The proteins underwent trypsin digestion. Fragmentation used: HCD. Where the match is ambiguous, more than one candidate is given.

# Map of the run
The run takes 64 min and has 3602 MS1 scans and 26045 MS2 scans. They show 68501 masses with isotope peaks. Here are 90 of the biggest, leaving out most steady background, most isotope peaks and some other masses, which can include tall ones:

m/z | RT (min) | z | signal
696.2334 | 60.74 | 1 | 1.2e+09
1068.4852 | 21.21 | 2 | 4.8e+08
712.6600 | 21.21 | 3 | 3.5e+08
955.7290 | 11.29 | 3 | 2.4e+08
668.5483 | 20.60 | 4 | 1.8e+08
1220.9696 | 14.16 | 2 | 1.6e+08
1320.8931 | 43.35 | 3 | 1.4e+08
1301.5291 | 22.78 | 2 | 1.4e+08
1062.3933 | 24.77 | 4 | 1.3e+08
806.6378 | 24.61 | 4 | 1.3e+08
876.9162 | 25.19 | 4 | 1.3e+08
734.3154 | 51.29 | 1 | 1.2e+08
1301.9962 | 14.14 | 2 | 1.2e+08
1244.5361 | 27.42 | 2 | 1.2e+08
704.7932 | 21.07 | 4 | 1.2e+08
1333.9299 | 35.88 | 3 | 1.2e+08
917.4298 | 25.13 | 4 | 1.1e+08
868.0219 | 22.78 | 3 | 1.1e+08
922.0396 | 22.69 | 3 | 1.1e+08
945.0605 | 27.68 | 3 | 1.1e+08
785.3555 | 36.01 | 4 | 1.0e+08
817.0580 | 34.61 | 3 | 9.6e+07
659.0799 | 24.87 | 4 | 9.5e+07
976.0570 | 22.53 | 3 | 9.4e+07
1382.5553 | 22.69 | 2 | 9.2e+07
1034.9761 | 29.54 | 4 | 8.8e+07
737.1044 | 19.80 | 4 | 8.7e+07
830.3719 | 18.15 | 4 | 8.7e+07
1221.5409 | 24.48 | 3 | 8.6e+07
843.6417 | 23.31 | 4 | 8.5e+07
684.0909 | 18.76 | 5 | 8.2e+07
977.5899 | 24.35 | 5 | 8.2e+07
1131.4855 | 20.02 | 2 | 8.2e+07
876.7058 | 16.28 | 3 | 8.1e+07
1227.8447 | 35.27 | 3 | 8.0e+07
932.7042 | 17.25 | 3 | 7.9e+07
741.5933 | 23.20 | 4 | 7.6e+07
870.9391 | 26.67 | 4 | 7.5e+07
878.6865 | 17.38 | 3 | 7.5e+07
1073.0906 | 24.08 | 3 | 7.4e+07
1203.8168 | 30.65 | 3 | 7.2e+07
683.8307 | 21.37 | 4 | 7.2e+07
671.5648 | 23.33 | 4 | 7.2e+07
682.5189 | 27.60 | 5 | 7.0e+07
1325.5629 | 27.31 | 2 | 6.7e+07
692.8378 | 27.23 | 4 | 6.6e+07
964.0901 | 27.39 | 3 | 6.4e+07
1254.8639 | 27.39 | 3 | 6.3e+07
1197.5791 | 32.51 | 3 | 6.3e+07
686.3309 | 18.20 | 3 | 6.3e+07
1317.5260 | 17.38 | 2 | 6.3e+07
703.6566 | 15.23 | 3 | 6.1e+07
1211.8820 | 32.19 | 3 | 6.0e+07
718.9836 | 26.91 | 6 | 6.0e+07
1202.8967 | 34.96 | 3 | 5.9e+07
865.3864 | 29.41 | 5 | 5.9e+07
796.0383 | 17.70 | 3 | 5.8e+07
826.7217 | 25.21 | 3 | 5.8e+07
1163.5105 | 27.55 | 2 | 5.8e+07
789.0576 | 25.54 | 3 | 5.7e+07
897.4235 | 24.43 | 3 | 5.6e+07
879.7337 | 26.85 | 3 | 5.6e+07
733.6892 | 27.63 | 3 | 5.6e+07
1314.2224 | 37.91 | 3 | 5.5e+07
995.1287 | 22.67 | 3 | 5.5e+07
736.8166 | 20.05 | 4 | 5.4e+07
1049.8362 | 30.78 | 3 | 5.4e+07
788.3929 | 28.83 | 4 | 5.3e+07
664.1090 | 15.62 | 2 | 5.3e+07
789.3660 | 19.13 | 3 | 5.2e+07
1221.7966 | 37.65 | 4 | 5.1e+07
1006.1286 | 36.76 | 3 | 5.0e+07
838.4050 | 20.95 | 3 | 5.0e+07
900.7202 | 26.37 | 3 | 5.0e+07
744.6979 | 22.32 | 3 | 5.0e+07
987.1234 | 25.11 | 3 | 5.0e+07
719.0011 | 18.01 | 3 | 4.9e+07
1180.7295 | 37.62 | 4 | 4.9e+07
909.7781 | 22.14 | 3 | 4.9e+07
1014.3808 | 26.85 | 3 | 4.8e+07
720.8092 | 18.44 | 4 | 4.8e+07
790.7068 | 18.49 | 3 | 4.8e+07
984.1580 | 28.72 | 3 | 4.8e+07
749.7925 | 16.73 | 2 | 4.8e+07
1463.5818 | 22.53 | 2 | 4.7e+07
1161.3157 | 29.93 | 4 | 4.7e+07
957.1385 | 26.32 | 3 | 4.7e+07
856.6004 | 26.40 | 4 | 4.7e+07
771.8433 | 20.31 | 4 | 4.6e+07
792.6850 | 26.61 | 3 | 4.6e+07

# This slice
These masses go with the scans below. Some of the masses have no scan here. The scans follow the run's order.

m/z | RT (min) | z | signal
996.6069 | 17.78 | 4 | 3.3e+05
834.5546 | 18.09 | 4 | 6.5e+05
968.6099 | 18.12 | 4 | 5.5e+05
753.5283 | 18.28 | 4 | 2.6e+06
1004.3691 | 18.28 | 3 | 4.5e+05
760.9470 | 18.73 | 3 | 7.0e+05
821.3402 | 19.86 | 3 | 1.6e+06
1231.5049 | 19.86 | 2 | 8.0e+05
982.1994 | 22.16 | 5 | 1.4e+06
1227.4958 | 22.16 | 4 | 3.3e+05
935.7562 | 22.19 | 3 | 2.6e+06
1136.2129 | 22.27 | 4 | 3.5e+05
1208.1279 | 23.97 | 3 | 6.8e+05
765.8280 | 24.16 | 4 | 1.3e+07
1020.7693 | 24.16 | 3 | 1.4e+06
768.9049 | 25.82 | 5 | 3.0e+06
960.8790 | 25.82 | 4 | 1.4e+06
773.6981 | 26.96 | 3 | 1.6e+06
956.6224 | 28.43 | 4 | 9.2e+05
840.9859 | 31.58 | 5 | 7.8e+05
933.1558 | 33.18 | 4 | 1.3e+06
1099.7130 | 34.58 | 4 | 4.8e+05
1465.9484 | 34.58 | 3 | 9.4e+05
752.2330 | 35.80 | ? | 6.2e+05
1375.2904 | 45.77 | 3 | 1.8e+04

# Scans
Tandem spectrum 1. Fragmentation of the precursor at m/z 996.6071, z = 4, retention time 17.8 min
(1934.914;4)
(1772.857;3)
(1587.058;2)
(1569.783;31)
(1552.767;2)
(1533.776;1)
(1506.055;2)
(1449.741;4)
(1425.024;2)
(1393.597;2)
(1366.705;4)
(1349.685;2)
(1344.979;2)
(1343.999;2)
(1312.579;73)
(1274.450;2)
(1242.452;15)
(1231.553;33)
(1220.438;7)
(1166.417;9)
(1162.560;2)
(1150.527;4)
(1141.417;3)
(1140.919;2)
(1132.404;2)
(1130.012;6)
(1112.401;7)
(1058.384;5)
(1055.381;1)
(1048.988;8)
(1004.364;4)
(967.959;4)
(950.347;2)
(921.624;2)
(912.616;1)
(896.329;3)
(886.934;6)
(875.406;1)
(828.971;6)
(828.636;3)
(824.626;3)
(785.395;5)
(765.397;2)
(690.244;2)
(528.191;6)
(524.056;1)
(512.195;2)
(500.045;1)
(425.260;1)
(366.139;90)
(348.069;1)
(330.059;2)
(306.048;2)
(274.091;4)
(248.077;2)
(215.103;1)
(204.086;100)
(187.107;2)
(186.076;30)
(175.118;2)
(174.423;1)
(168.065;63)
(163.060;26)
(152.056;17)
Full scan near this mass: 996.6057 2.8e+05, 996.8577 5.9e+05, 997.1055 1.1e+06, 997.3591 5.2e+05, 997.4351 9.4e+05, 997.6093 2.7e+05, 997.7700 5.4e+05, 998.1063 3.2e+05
Identified fragments: 175.12 y(1), 512.20 y(11)+++, 215.10 b(2), 690.24 b(6), 187.11 a(2), 168.07 ox HexNAc-2H2O, 186.08 ox HexNAc-H2O, 204.09 ox HexNAc, 366.14 ox HexHexNAc, 528.19 ox Hex2HexNAc, 828.64 Y1+++, 896.33 Y2+++, 950.35 Y3+++, 1004.36 Y4+++, 1058.38 Y5+++, 1140.92 Y0++, 1242.45 Y1++, 1344.00 Y2++, 1425.02 Y3++, 1506.06 Y4++, 1587.06 Y5++, 828.97 Y1+++ 13C, 1141.42 Y0++ 13C
Hits:
- DVEC[Carbamidomethyl]GEGHFC[Carbamidomethyl]HDNQTC[Carbamidomethyl]C[Carbamidomethyl]R with an N-glycan of about 1703 Da, composition not settled (confidence 90%)

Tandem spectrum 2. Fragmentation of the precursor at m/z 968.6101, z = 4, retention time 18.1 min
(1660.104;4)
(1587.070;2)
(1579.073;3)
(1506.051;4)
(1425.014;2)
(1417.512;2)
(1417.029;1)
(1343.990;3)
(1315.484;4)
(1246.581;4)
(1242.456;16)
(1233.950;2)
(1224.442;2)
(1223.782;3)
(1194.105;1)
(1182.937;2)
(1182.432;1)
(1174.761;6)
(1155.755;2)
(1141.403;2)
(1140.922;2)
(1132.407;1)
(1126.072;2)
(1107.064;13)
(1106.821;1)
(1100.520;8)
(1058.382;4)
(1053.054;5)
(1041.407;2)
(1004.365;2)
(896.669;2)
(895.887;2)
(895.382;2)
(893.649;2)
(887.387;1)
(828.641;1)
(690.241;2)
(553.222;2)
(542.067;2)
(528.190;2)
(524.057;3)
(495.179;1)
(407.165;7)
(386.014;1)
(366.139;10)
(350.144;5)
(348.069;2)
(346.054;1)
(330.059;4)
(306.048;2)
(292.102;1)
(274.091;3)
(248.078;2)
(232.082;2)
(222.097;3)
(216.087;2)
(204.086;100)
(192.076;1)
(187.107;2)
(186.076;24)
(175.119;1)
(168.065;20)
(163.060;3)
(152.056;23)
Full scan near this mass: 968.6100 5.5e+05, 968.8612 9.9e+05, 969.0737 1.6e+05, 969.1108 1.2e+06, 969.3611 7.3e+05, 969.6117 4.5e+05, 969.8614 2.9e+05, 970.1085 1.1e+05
Identified fragments: nothing assigned
Hits: unknown

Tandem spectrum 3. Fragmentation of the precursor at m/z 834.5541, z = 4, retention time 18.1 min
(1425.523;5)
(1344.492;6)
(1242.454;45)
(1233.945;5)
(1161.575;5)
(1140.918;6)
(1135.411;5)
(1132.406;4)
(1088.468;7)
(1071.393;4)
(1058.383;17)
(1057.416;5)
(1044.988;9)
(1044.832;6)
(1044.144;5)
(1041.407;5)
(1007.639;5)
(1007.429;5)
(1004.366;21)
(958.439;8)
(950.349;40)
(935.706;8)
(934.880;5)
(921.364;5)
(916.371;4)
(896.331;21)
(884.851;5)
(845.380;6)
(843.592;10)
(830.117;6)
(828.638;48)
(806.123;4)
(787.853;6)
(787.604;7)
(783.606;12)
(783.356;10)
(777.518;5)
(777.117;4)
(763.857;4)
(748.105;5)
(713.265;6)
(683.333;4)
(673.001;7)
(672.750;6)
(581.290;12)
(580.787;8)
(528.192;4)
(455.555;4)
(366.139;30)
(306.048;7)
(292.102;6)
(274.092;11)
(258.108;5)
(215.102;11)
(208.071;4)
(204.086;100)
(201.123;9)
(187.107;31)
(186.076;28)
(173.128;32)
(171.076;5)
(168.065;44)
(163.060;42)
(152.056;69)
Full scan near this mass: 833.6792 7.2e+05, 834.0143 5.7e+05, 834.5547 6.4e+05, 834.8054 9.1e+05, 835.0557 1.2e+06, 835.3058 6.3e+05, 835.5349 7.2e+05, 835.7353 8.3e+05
Identified fragments: nothing assigned
Hits: no confident match

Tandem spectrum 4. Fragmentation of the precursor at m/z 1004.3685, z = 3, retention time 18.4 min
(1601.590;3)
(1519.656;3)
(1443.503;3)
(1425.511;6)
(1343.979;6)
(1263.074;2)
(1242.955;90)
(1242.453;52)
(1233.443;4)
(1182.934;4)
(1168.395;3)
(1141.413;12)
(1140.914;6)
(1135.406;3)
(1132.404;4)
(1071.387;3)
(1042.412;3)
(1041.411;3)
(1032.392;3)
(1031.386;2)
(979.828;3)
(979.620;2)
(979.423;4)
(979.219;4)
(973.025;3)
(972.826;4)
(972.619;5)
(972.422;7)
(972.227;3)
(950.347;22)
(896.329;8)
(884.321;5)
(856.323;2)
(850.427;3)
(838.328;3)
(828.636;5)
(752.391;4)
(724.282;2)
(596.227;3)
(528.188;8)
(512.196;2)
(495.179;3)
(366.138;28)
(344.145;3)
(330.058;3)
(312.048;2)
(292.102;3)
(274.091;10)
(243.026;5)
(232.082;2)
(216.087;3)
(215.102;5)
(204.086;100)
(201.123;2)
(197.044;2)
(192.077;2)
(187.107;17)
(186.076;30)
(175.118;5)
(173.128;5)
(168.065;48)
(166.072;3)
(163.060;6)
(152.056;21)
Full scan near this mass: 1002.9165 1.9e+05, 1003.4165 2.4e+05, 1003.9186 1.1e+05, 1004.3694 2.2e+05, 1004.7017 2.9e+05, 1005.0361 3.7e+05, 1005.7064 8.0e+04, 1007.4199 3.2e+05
Identified fragments: 175.12 y(1), 495.18 y(3), 596.23 y(4), 724.28 y(5), 838.33 y(6), 215.10 b(2), 344.15 b(3), 884.32 b(8), 1031.39 b(9), 1443.50 b(12), 187.11 a(2), 856.32 a(8), 168.07 ox HexNAc-2H2O, 186.08 ox HexNAc-H2O, 204.09 ox HexNAc, 366.14 ox HexHexNAc, 528.19 ox Hex2HexNAc, 828.64 Y1+++, 896.33 Y2+++, 950.35 Y3+++, 1140.91 Y0++, 1242.45 Y1++, 1032.39 b(9) 13C, 1141.41 Y0++ 13C, 1242.96 Y1++ 13C
Hits:
- DVEC[Carbamidomethyl]GEGHFC[Carbamidomethyl]HDNQTC[Carbamidomethyl]C[Carbamidomethyl]R with an N-glycan of about 730 Da, composition not settled (confidence 90%)

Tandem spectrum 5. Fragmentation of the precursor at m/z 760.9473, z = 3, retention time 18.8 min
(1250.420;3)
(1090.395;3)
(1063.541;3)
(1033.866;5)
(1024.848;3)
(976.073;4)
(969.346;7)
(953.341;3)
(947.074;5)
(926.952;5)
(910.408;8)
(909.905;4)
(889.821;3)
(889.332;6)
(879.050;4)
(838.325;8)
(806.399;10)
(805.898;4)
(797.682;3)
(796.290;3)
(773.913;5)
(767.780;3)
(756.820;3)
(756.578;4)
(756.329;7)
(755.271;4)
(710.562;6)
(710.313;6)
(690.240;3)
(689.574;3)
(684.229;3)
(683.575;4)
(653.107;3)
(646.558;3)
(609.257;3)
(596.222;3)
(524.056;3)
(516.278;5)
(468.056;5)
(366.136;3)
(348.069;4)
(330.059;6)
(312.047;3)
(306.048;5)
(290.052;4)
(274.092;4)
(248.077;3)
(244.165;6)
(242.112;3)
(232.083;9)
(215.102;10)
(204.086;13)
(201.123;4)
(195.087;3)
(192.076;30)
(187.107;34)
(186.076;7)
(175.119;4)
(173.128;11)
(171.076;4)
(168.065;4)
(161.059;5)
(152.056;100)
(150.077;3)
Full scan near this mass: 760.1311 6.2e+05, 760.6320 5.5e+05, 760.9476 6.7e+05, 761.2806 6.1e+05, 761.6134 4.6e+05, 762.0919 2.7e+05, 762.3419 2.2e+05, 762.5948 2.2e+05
Identified fragments: 175.12 y(1), 596.22 y(4), 838.33 y(6), 953.34 y(7), 1090.40 y(8), 767.78 y(11)++, 796.29 y(12)++, 889.33 y(14)++, 969.35 y(15)++, 1033.87 y(16)++, 689.57 y(16)+++, 215.10 b(2), 690.24 b(6), 1024.85 y(16)-H2O++, 187.11 a(2), 755.27 precursor-NH3+++
Hits:
- DVEC[Carbamidomethyl]GEGHFC[Carbamidomethyl]HDNQTC[Carbamidomethyl]C[Carbamidomethyl]R (confidence 99%)

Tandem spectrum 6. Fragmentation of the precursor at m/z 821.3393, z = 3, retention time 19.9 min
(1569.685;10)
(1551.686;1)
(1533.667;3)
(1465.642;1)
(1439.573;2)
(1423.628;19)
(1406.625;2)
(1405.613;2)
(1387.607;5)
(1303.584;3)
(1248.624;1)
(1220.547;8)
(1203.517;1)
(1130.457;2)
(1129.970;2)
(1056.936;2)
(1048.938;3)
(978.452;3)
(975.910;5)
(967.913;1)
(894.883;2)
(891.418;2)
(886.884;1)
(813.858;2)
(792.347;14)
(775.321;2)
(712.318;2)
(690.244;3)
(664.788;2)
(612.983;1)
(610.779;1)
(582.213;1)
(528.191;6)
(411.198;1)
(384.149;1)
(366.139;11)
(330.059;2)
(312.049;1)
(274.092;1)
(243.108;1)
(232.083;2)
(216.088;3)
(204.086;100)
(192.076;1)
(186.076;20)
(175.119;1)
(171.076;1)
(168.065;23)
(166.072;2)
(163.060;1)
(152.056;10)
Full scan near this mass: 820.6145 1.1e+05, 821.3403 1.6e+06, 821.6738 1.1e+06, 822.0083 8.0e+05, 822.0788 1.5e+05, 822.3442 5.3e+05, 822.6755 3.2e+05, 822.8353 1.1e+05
Identified fragments: 175.12 y(1), 582.21 y(4), 792.35 y(6), 891.42 y(7), 978.45 y(8), 243.11 b(2), 775.32 y(6)-NH3, 411.20 b(4)-H2O, 168.07 ox HexNAc-2H2O, 186.08 ox HexNAc-H2O, 204.09 ox HexNAc, 366.14 ox HexHexNAc, 528.19 ox Hex2HexNAc, 610.78 Y0++, 712.32 Y1++, 813.86 Y2++, 886.88 Y2+Fuc++, 894.88 Y3++, 975.91 Y4++, 1056.94 Y5++, 1220.55 Y0, 1423.63 Y1, 1569.69 Y1+Fuc
Hits:
- N[Glycan:HexNAc3Hex3Fuc1]QSVPLSC[Carbamidomethyl]C[Carbamidomethyl]R (confidence 90%)

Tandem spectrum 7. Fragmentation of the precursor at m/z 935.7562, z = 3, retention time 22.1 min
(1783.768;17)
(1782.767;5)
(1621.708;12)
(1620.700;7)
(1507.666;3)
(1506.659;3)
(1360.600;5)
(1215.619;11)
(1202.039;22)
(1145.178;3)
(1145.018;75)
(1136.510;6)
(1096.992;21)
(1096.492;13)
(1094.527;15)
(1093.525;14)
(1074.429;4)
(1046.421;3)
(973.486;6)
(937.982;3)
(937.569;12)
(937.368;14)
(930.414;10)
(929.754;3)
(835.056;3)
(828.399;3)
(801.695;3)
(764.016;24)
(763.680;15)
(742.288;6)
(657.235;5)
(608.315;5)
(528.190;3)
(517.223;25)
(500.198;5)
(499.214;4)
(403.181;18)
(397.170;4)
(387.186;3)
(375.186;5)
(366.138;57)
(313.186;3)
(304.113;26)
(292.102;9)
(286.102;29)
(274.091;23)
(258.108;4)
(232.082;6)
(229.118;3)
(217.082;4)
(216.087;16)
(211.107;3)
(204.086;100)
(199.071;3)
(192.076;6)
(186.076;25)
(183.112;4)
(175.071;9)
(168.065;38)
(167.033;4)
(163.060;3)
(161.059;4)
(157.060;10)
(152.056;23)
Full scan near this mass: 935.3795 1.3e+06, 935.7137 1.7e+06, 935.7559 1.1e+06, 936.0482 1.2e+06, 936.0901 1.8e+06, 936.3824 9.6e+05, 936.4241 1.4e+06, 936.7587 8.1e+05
Identified fragments: 1215.62 y(10), 608.32 y(10)++, 1096.49 y(20)++, 1145.02 y(21)++, 1202.04 y(22)++, 175.07 b(2), 304.11 b(3), 403.18 b(4), 517.22 b(5), 387.19 y(3)-NH3, 1136.51 y(21)-NH3++, 157.06 b(2)-H2O, 286.10 b(3)-H2O, 499.21 b(5)-H2O, 500.20 b(5)-NH3, 375.19 a(4), 929.75 precursor-H2O+++, 313.19 int. PSK, 397.17 int. PPSD, 1096.99 y(20)++ 13C
Hits:
- SSEVNPPSDETDSSSAPSKEQLEQEK (confidence 60%)

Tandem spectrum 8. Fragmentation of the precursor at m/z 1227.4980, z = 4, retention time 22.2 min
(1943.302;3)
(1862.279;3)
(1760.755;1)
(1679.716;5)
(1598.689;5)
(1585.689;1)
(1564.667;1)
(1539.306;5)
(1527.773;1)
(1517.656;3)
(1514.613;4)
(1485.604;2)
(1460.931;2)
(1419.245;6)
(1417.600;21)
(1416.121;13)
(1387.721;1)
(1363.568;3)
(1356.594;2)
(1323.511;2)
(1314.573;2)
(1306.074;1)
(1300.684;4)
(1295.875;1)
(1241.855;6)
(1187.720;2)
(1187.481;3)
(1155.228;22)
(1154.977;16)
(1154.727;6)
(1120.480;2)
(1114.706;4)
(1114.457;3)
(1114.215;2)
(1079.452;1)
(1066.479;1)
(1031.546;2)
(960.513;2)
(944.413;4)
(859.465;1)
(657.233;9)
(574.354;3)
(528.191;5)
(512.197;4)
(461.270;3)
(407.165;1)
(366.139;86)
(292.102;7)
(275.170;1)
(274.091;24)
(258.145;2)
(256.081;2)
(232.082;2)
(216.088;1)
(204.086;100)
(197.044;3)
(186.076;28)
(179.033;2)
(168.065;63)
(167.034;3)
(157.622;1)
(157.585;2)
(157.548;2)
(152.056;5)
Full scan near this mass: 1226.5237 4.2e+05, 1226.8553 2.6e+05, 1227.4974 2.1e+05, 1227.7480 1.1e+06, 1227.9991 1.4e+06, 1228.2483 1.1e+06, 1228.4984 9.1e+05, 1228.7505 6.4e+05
Identified fragments: 275.17 y(2), 461.27 y(4), 574.35 y(5), 1079.45 b(9), 1323.51 b(11), 1564.67 b(14), 258.15 y(2)-NH3, 168.07 ox HexNAc-2H2O, 186.08 ox HexNAc-H2O, 204.09 ox HexNAc, 274.09 ox NeuAc-H2O, 292.10 ox NeuAc, 366.14 ox HexHexNAc, 528.19 ox Hex2HexNAc, 657.23 ox HexHexNAcNeuAc, 944.41 Y1+++, 1314.57 Y0++, 1416.12 Y1++, 1517.66 Y2++, 1598.69 Y3++, 1679.72 Y4++
Hits:
- WGHSEC[Carbamidomethyl]GHKEDAAVNC[Carbamidomethyl]TDISVQK, glycosylated (about 2279 Da of glycan, composition uncertain) (confidence 90%)

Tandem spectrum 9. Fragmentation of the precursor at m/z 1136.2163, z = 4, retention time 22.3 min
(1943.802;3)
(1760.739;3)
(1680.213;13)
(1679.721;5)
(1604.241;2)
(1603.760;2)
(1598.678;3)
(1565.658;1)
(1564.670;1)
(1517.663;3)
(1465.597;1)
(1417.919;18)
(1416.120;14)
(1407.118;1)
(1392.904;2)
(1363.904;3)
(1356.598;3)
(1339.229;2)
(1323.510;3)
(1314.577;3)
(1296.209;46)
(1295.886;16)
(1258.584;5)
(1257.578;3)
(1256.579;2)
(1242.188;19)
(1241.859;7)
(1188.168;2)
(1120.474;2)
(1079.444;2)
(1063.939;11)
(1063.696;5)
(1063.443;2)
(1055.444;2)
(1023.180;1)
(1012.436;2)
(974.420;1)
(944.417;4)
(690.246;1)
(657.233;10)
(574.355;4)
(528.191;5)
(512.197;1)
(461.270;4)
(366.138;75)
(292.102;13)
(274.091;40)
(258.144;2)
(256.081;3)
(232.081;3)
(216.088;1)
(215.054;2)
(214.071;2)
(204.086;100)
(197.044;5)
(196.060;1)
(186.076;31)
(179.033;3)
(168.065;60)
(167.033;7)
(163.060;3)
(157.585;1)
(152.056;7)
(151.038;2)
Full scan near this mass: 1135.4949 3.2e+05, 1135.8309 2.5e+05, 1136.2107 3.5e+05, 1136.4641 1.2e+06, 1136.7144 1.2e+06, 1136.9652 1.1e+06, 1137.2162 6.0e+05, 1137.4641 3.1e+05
Identified fragments: 461.27 y(4), 574.36 y(5), 1079.44 b(9), 1323.51 b(11), 1465.60 b(13), 1564.67 b(14), 258.14 y(2)-NH3, 168.07 ox HexNAc-2H2O, 186.08 ox HexNAc-H2O, 204.09 ox HexNAc, 274.09 ox NeuAc-H2O, 292.10 ox NeuAc, 366.14 ox HexHexNAc, 528.19 ox Hex2HexNAc, 657.23 ox HexHexNAcNeuAc, 944.42 Y1+++, 1314.58 Y0++, 1416.12 Y1++, 1517.66 Y2++, 1598.68 Y3++, 1679.72 Y4++, 1760.74 Y5++, 1680.21 Y4++ 13C
Hits:
- WGHSEC[Carbamidomethyl]GHKEDAAVNC[Carbamidomethyl]TDISVQK plus an N-glycan near 1914 Da; its composition is open (confidence 90%)

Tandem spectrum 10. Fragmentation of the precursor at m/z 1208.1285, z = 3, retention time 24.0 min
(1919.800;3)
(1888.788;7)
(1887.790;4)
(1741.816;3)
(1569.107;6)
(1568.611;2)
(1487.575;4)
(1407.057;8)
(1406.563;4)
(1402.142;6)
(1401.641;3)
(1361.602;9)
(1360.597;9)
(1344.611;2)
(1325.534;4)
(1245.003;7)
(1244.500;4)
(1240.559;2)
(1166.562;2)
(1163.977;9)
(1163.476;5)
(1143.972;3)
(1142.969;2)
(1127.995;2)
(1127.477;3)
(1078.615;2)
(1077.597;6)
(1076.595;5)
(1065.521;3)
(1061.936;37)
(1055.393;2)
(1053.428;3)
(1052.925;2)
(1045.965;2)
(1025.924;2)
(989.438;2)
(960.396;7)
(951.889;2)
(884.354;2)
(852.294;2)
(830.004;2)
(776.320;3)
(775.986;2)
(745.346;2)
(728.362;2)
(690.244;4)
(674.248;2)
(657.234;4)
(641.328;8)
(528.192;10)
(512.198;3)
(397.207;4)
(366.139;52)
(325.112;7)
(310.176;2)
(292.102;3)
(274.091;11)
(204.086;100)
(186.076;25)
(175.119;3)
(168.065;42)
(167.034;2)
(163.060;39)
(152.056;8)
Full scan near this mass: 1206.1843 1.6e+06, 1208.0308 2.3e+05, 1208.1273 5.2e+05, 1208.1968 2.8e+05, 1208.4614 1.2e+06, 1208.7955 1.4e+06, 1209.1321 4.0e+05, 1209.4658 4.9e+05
Identified fragments: 310.18 y(2), 397.21 y(3), 641.33 y(5), 728.36 y(6), 989.44 y(8), 168.07 ox HexNAc-2H2O, 186.08 ox HexNAc-H2O, 204.09 ox HexNAc, 366.14 ox HexHexNAc, 528.19 ox Hex2HexNAc, 775.99 Y2+++, 830.00 Y3+++, 960.40 Y0++, 1061.94 Y1++, 1163.48 Y2++, 1244.50 Y3++, 1325.53 Y4++, 1406.56 Y5++, 1919.80 Y0, 776.32 Y2+++ 13C, 1163.98 Y2++ 13C, 1245.00 Y3++ 13C, 1407.06 Y5++ 13C
Hits:
- NPC[Carbamidomethyl]TSEQNC[Carbamidomethyl]TSPFSYK plus an N-glycan near 1703 Da; its composition is open (confidence 90%)

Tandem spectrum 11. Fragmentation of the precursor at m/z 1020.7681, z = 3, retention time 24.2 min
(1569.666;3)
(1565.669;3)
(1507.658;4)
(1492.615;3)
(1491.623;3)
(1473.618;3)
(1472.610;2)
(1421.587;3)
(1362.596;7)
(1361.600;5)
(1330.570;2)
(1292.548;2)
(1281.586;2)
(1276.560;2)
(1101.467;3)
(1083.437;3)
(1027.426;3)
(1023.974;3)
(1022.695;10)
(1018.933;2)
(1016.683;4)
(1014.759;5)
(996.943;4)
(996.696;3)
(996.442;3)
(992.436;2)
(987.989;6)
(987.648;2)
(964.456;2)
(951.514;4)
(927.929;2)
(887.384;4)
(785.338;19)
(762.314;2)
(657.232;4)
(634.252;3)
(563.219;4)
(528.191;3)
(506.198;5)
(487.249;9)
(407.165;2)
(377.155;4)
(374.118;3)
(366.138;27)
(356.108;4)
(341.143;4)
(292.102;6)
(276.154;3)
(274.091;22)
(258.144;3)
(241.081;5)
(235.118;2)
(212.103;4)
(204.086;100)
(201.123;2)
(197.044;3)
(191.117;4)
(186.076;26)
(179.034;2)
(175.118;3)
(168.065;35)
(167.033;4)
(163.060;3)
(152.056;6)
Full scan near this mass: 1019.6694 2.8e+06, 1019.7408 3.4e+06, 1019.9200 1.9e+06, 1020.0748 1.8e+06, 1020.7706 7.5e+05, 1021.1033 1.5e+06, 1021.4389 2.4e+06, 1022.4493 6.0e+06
Identified fragments: 276.15 y(2), 487.25 y(4), 1472.61 y(12), 1569.67 y(13), 785.34 y(13)++, 1101.47 y(19)++, 374.12 b(3), 1491.62 b(13), 258.14 y(2)-H2O, 241.08 b(2)-H2O, 356.11 b(3)-H2O, 1473.62 b(13)-H2O, 1014.76 precursor-H2O+++, 1492.62 b(13) 13C
Hits:
- EEDLEDKNNFGAEPPHQNGEC[Carbamidomethyl]YPNEK (confidence 90%)

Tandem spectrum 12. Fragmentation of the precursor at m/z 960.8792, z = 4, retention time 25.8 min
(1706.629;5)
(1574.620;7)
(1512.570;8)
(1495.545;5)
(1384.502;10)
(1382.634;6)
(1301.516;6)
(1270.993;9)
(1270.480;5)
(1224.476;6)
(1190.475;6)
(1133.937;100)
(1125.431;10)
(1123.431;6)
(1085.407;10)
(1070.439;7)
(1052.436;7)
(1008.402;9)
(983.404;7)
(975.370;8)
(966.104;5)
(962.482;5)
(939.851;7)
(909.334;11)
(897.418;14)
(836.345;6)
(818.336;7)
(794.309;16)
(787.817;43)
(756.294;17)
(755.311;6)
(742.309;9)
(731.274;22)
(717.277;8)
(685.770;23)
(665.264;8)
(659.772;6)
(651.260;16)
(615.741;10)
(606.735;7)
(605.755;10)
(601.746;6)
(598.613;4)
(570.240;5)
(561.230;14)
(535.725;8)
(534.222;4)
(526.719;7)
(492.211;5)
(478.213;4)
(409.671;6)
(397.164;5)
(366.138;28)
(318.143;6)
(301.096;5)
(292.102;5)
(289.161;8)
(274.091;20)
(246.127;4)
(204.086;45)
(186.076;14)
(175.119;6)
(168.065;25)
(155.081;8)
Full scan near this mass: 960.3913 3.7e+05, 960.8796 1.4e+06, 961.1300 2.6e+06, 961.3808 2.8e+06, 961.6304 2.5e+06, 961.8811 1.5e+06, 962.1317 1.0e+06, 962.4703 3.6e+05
Identified fragments: 175.12 y(1), 289.16 y(2), 665.26 y(5), 794.31 y(6), 909.33 y(7), 1008.40 y(8), 1123.43 y(9), 1224.48 y(10), 1384.50 y(11), 1512.57 y(12), 939.85 y(16)++, 975.37 y(17)++, 1085.41 y(19)++, 1133.94 y(20)++, 756.29 y(20)+++, 1190.48 y(21)++, 397.16 b(3), 534.22 b(4), 836.35 b(8), 983.40 b(9), 492.21 b(9)++, 1070.44 b(10), 535.73 b(10)++, 615.74 b(11)++, 1301.52 b(12), 651.26 b(12)++, 731.27 b(13)++, 1574.62 b(14), 787.82 b(14)++, 1495.55 y(12)-NH3, 1125.43 y(20)-NH3++, 818.34 b(8)-H2O, 409.67 b(8)-H2O++, 1052.44 b(10)-H2O, 526.72 b(10)-H2O++, 606.74 b(11)-H2O++, 155.08 int. PG, 318.14 int. PGY, 561.23 int. PGYAGD
Hits:
- C[Carbamidomethyl]VHHGGSTFSC[Carbamidomethyl]AC[Carbamidomethyl]LPGYAGDGHQC[Carbamidomethyl]TDVDEC[Carbamidomethyl]SENR (confidence 99%)

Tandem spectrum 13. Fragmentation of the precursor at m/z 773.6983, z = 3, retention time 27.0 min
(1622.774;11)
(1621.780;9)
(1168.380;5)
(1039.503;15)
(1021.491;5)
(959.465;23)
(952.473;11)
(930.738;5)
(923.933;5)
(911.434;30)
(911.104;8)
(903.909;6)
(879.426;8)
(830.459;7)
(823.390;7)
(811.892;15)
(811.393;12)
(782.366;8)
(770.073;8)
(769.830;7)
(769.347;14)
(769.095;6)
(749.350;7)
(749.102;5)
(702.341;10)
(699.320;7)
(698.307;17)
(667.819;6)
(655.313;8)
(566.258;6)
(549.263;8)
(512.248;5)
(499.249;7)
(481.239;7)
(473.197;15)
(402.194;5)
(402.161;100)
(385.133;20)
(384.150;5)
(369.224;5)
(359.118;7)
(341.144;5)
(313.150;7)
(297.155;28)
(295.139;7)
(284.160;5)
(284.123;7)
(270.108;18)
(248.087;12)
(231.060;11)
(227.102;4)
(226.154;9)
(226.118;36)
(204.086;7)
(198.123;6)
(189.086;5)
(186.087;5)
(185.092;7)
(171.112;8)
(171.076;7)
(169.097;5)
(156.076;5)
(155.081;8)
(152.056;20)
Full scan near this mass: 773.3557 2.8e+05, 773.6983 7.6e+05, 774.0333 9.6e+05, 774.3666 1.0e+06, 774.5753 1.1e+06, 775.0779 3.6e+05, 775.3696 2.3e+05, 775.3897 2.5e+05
Identified fragments: 248.09 y(2), 402.16 y(4), 473.20 y(5), 698.31 y(7), 769.35 y(8), 171.11 b(2), 499.25 b(6), 782.37 b(9), 952.47 b(11), 1039.50 b(12), 1621.78 b(18), 231.06 y(2)-NH3, 384.15 y(4)-H2O, 385.13 y(4)-NH3, 297.16 b(4)-H2O, 481.24 b(6)-H2O, 1021.49 b(12)-H2O, 155.08 int. GP, 169.10 int. AP, 185.09 int. PS, 198.12 int. PQ-CO, 226.12 int. PQ, 270.11 int. PGD, 284.12 int. PGE, 295.14 int. SPQ-H2O, 313.15 int. SPQ, 341.14 int. PGEG, 512.25 int. PQSAQ, 566.26 int. PQAPGD, 1622.77 b(18) 13C
Hits:
- VASGPSPGEGISPQSAQAPQAPGDN (confidence 90%)

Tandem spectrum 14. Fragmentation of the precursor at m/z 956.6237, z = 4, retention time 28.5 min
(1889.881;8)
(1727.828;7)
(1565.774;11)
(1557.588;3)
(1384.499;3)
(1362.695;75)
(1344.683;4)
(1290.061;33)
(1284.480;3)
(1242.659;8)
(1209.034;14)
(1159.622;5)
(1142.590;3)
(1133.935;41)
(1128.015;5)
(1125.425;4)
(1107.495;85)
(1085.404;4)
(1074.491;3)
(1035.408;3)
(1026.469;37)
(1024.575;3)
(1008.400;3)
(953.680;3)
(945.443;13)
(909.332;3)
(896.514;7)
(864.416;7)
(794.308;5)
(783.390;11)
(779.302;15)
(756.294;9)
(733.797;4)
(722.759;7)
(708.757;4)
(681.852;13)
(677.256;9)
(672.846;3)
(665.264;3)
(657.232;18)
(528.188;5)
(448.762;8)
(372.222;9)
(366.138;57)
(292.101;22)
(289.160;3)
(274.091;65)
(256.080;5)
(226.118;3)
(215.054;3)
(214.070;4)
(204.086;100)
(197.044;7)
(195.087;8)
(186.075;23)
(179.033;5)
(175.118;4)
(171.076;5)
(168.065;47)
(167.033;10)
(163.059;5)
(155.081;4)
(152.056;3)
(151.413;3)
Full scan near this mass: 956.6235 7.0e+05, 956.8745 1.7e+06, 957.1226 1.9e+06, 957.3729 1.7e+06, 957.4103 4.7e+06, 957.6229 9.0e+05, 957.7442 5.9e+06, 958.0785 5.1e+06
Identified fragments: 175.12 y(1), 289.16 y(2), 665.26 y(5), 794.31 y(6), 909.33 y(7), 1008.40 y(8), 1384.50 y(11), 1085.40 y(19)++, 1133.94 y(20)++, 756.29 y(20)+++, 1284.48 b(12), 722.76 b(13)++, 1557.59 b(14), 779.30 b(14)++, 1125.43 y(20)-NH3++, 1035.41 b(10)-H2O
Hits:
- C[Pyro-carbamidomethyl]VHHGGSTFSC[Carbamidomethyl]AC[Carbamidomethyl]LPGYAGDGHQC[Carbamidomethyl]TDVDEC[Carbamidomethyl]SENR (confidence 35%)

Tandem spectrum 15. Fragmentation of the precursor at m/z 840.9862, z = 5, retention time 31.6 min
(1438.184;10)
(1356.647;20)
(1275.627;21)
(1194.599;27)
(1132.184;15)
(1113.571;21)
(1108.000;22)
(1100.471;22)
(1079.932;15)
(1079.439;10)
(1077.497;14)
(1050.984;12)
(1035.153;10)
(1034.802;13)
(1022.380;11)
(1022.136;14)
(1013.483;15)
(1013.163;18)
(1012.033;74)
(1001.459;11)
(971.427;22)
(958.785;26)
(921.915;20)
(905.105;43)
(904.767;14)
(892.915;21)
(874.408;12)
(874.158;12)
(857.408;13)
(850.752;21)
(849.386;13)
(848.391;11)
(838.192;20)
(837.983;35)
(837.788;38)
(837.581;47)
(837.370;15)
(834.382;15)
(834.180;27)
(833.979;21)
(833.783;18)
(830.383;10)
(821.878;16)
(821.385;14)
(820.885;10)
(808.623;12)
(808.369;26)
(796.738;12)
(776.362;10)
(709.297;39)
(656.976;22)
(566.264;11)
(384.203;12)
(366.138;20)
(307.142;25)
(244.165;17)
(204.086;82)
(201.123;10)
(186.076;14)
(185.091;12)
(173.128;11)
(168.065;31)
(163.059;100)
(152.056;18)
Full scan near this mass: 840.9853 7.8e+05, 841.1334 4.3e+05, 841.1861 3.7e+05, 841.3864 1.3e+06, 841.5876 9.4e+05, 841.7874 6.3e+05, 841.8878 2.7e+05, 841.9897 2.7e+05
Identified fragments: 307.14 y(2), 709.30 y(5), 808.37 y(6), 971.43 y(7), 1100.47 y(8), 820.89 y(13)++, 921.92 y(15)++, 1108.00 y(19)++, 821.88 b(15)++, 892.92 b(17)++, 1001.46 b(29)+++, 1077.50 b(31)+++, 848.39 b(16)-H2O++, 837.58 precursor-NH3^5, 1050.98 precursor++++, 821.39 y(13)++ 13C, 837.79 precursor-NH3^5 13C, 837.98 precursor-NH3^5 13C2
Hits:
- EEGKQQEKPEGAETTAATTN[Deamidated]GSLSDPSKEVEYVC[Carbamidomethyl]ELC[Carbamidomethyl]K (confidence 70%)

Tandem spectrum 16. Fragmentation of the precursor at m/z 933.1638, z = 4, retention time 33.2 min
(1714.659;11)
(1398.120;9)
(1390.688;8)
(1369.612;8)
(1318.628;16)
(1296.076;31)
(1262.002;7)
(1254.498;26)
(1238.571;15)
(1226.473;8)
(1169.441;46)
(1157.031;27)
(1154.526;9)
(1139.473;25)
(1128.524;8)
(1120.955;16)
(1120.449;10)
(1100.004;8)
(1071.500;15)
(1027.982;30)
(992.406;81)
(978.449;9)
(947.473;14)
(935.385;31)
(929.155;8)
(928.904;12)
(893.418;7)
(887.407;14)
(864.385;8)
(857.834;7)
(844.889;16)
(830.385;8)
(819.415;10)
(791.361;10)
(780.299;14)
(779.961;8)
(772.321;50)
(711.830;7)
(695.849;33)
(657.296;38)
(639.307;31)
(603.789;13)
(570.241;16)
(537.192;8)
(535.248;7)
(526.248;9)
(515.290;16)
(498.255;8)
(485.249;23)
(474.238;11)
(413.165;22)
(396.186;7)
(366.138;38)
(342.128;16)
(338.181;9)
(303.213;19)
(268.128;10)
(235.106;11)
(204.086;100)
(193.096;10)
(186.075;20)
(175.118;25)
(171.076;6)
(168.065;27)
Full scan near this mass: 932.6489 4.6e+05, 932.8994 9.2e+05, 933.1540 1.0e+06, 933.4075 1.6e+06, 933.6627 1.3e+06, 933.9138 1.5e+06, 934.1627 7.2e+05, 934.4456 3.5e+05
Identified fragments: 175.12 y(1), 338.18 y(2), 485.25 y(3), 657.30 y(5), 772.32 y(6), 935.39 y(7), 992.41 y(8), 1139.47 y(9), 570.24 y(9)++, 1254.50 y(10), 830.39 b(9), 887.41 b(10), 1154.53 b(13), 844.89 b(19)++, 893.42 b(20)++, 978.45 b(22)++, 1027.98 b(23)++, 1071.50 b(24)++, 1100.00 b(25)++, 1128.52 b(26)++, 1157.03 b(27)++, 1238.57 b(28)++, 1296.08 b(29)++, 1369.61 b(30)++, 1398.12 b(31)++, 928.90 precursor-NH3++++, 171.08 int. P[Oxidation]G, 268.13 int. GPP[Oxidation], 535.25 int. PP[Oxidation]GPP[Oxidation]G, 929.16 precursor-NH3++++ 13C
Hits:
- GPQGHQGPAGPP[Oxidation]GPP[Oxidation]GP[Oxidation]PGPP[Oxidation]GVSGGGYDFGYDGDFYR (confidence 20%)
- GPQGHQGPAGPP[Oxidation]GP[Oxidation]P[Oxidation]GPPGPP[Oxidation]GVSGGGYDFGYDGDFYR (confidence 20%)
- GPQGHQGPAGPP[Oxidation]GP[Oxidation]PGPP[Oxidation]GPP[Oxidation]GVSGGGYDFGYDGDFYR (confidence 20%)
- GPQGHQGPAGPP[Oxidation]GPPGP[Oxidation]P[Oxidation]GPP[Oxidation]GVSGGGYDFGYDGDFYR (confidence 20%)

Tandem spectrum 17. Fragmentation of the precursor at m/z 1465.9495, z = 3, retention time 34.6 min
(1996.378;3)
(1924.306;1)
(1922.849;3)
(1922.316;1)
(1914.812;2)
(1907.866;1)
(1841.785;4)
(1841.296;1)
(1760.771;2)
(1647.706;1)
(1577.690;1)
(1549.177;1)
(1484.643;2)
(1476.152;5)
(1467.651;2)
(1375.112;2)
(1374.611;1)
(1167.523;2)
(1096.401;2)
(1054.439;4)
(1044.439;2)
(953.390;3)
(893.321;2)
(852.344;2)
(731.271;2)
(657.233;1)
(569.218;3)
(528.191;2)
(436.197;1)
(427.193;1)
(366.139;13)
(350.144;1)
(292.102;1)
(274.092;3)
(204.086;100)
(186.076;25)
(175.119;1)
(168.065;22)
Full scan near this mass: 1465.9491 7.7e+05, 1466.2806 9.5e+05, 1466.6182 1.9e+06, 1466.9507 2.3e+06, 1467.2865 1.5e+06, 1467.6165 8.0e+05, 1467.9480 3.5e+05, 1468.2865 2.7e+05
Identified fragments: 175.12 y(1), 436.20 y(3), 852.34 y(6), 953.39 y(7), 1054.44 y(8), 1167.52 y(9), 1044.44 b(10), 1467.65 b(13), 168.07 ox HexNAc-2H2O, 186.08 ox HexNAc-H2O, 204.09 ox HexNAc, 366.14 ox HexHexNAc, 528.19 ox Hex2HexNAc, 1374.61 Y0++, 1476.15 Y1++, 1549.18 Y1+Fuc++, 1577.69 Y2++, 427.19 int. PNSQ, 1375.11 Y0++ 13C
Hits:
- DVGSC[Carbamidomethyl]PNSQVFLYNLTTC[Carbamidomethyl]QQTC[Carbamidomethyl]R, glycosylated (about 1648 Da of glycan, composition uncertain) (confidence 90%)

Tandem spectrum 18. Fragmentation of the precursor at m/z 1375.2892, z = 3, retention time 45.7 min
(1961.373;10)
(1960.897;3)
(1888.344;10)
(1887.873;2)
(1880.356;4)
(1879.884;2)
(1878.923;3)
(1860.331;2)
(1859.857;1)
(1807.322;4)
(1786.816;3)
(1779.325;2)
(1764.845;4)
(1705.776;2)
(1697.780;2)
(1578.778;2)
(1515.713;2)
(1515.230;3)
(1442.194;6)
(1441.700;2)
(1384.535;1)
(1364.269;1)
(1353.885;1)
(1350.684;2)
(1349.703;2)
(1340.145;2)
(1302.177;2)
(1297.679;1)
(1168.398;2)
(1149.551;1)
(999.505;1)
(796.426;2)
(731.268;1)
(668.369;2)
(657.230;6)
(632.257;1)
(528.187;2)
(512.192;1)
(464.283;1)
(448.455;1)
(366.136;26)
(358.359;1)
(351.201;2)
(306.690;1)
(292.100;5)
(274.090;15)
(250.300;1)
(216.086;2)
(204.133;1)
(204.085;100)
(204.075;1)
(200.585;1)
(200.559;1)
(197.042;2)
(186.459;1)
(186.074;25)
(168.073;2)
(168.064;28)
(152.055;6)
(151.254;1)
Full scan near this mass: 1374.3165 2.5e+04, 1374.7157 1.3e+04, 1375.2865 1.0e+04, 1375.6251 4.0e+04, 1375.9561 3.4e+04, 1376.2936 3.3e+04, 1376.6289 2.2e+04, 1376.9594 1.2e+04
Identified fragments: 204.13 y(2), 351.20 y(3), 464.28 y(4), 668.37 y(6), 796.43 y(7), 1349.70 y(12), 1578.78 y(14), 1764.85 y(16), 168.06 ox HexNAc-2H2O, 186.07 ox HexNAc-H2O, 204.09 ox HexNAc, 366.14 ox HexHexNAc, 512.19 ox HexHexNAcFuc, 528.19 ox Hex2HexNAc, 1340.15 Y0++, 1441.70 Y1++, 1442.19 Y1++ 13C
Hits:
- GTEVNTTVIGENDPIDEVQGFLFGK with an N-glycan of about 1445 Da, composition not settled (confidence 90%)

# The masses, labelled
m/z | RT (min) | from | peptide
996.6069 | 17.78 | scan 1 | DVEC[Carbamidomethyl]GEGHFC[Carbamidomethyl]HDNQTC[Carbamidomethyl]C[Carbamidomethyl]R plus an N-glycan near 1703 Da; its composition is open
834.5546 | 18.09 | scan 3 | unknown
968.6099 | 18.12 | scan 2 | unknown
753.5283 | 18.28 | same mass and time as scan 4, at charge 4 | DVEC[Carbamidomethyl]GEGHFC[Carbamidomethyl]HDNQTC[Carbamidomethyl]C[Carbamidomethyl]R with an N-glycan of about 730 Da, composition not settled
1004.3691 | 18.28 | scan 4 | DVEC[Carbamidomethyl]GEGHFC[Carbamidomethyl]HDNQTC[Carbamidomethyl]C[Carbamidomethyl]R, glycosylated (about 730 Da of glycan, composition uncertain)
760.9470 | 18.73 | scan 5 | DVEC[Carbamidomethyl]GEGHFC[Carbamidomethyl]HDNQTC[Carbamidomethyl]C[Carbamidomethyl]R
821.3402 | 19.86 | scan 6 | N[Glycan:HexNAc3Hex3Fuc1]QSVPLSC[Carbamidomethyl]C[Carbamidomethyl]R
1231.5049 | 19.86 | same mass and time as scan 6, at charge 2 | N[Glycan:HexNAc3Hex3Fuc1]QSVPLSC[Carbamidomethyl]C[Carbamidomethyl]R
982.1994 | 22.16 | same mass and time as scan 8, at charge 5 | WGHSEC[Carbamidomethyl]GHKEDAAVNC[Carbamidomethyl]TDISVQK plus an N-glycan near 2279 Da; its composition is open
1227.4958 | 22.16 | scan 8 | WGHSEC[Carbamidomethyl]GHKEDAAVNC[Carbamidomethyl]TDISVQK plus an N-glycan near 2279 Da; its composition is open
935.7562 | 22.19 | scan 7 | SSEVNPPSDETDSSSAPSKEQLEQEK (uncertain)
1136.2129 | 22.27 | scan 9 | WGHSEC[Carbamidomethyl]GHKEDAAVNC[Carbamidomethyl]TDISVQK, glycosylated (about 1914 Da of glycan, composition uncertain)
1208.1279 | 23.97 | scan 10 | NPC[Carbamidomethyl]TSEQNC[Carbamidomethyl]TSPFSYK, glycosylated (about 1703 Da of glycan, composition uncertain)
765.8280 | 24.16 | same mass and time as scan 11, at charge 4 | EEDLEDKNNFGAEPPHQNGEC[Carbamidomethyl]YPNEK
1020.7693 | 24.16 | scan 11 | EEDLEDKNNFGAEPPHQNGEC[Carbamidomethyl]YPNEK
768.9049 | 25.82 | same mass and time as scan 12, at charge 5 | C[Carbamidomethyl]VHHGGSTFSC[Carbamidomethyl]AC[Carbamidomethyl]LPGYAGDGHQC[Carbamidomethyl]TDVDEC[Carbamidomethyl]SENR
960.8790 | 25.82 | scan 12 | C[Carbamidomethyl]VHHGGSTFSC[Carbamidomethyl]AC[Carbamidomethyl]LPGYAGDGHQC[Carbamidomethyl]TDVDEC[Carbamidomethyl]SENR
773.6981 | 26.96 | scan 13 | VASGPSPGEGISPQSAQAPQAPGDN
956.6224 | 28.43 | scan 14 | C[Pyro-carbamidomethyl]VHHGGSTFSC[Carbamidomethyl]AC[Carbamidomethyl]LPGYAGDGHQC[Carbamidomethyl]TDVDEC[Carbamidomethyl]SENR (only a guess)
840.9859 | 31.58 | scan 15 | EEGKQQEKPEGAETTAATTN[Deamidated]GSLSDPSKEVEYVC[Carbamidomethyl]ELC[Carbamidomethyl]K (uncertain)
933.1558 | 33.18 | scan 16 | GPQGHQGPAGPP[Oxidation]GPP[Oxidation]GP[Oxidation]PGPP[Oxidation]GVSGGGYDFGYDGDFYR (only a guess)
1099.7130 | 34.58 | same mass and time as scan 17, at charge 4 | DVGSC[Carbamidomethyl]PNSQVFLYNLTTC[Carbamidomethyl]QQTC[Carbamidomethyl]R plus an N-glycan near 1648 Da; its composition is open
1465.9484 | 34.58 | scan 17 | DVGSC[Carbamidomethyl]PNSQVFLYNLTTC[Carbamidomethyl]QQTC[Carbamidomethyl]R carrying about 1648 Da of N-glycan of unsettled composition
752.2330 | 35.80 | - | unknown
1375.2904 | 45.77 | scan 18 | GTEVNTTVIGENDPIDEVQGFLFGK plus an N-glycan near 1445 Da; its composition is open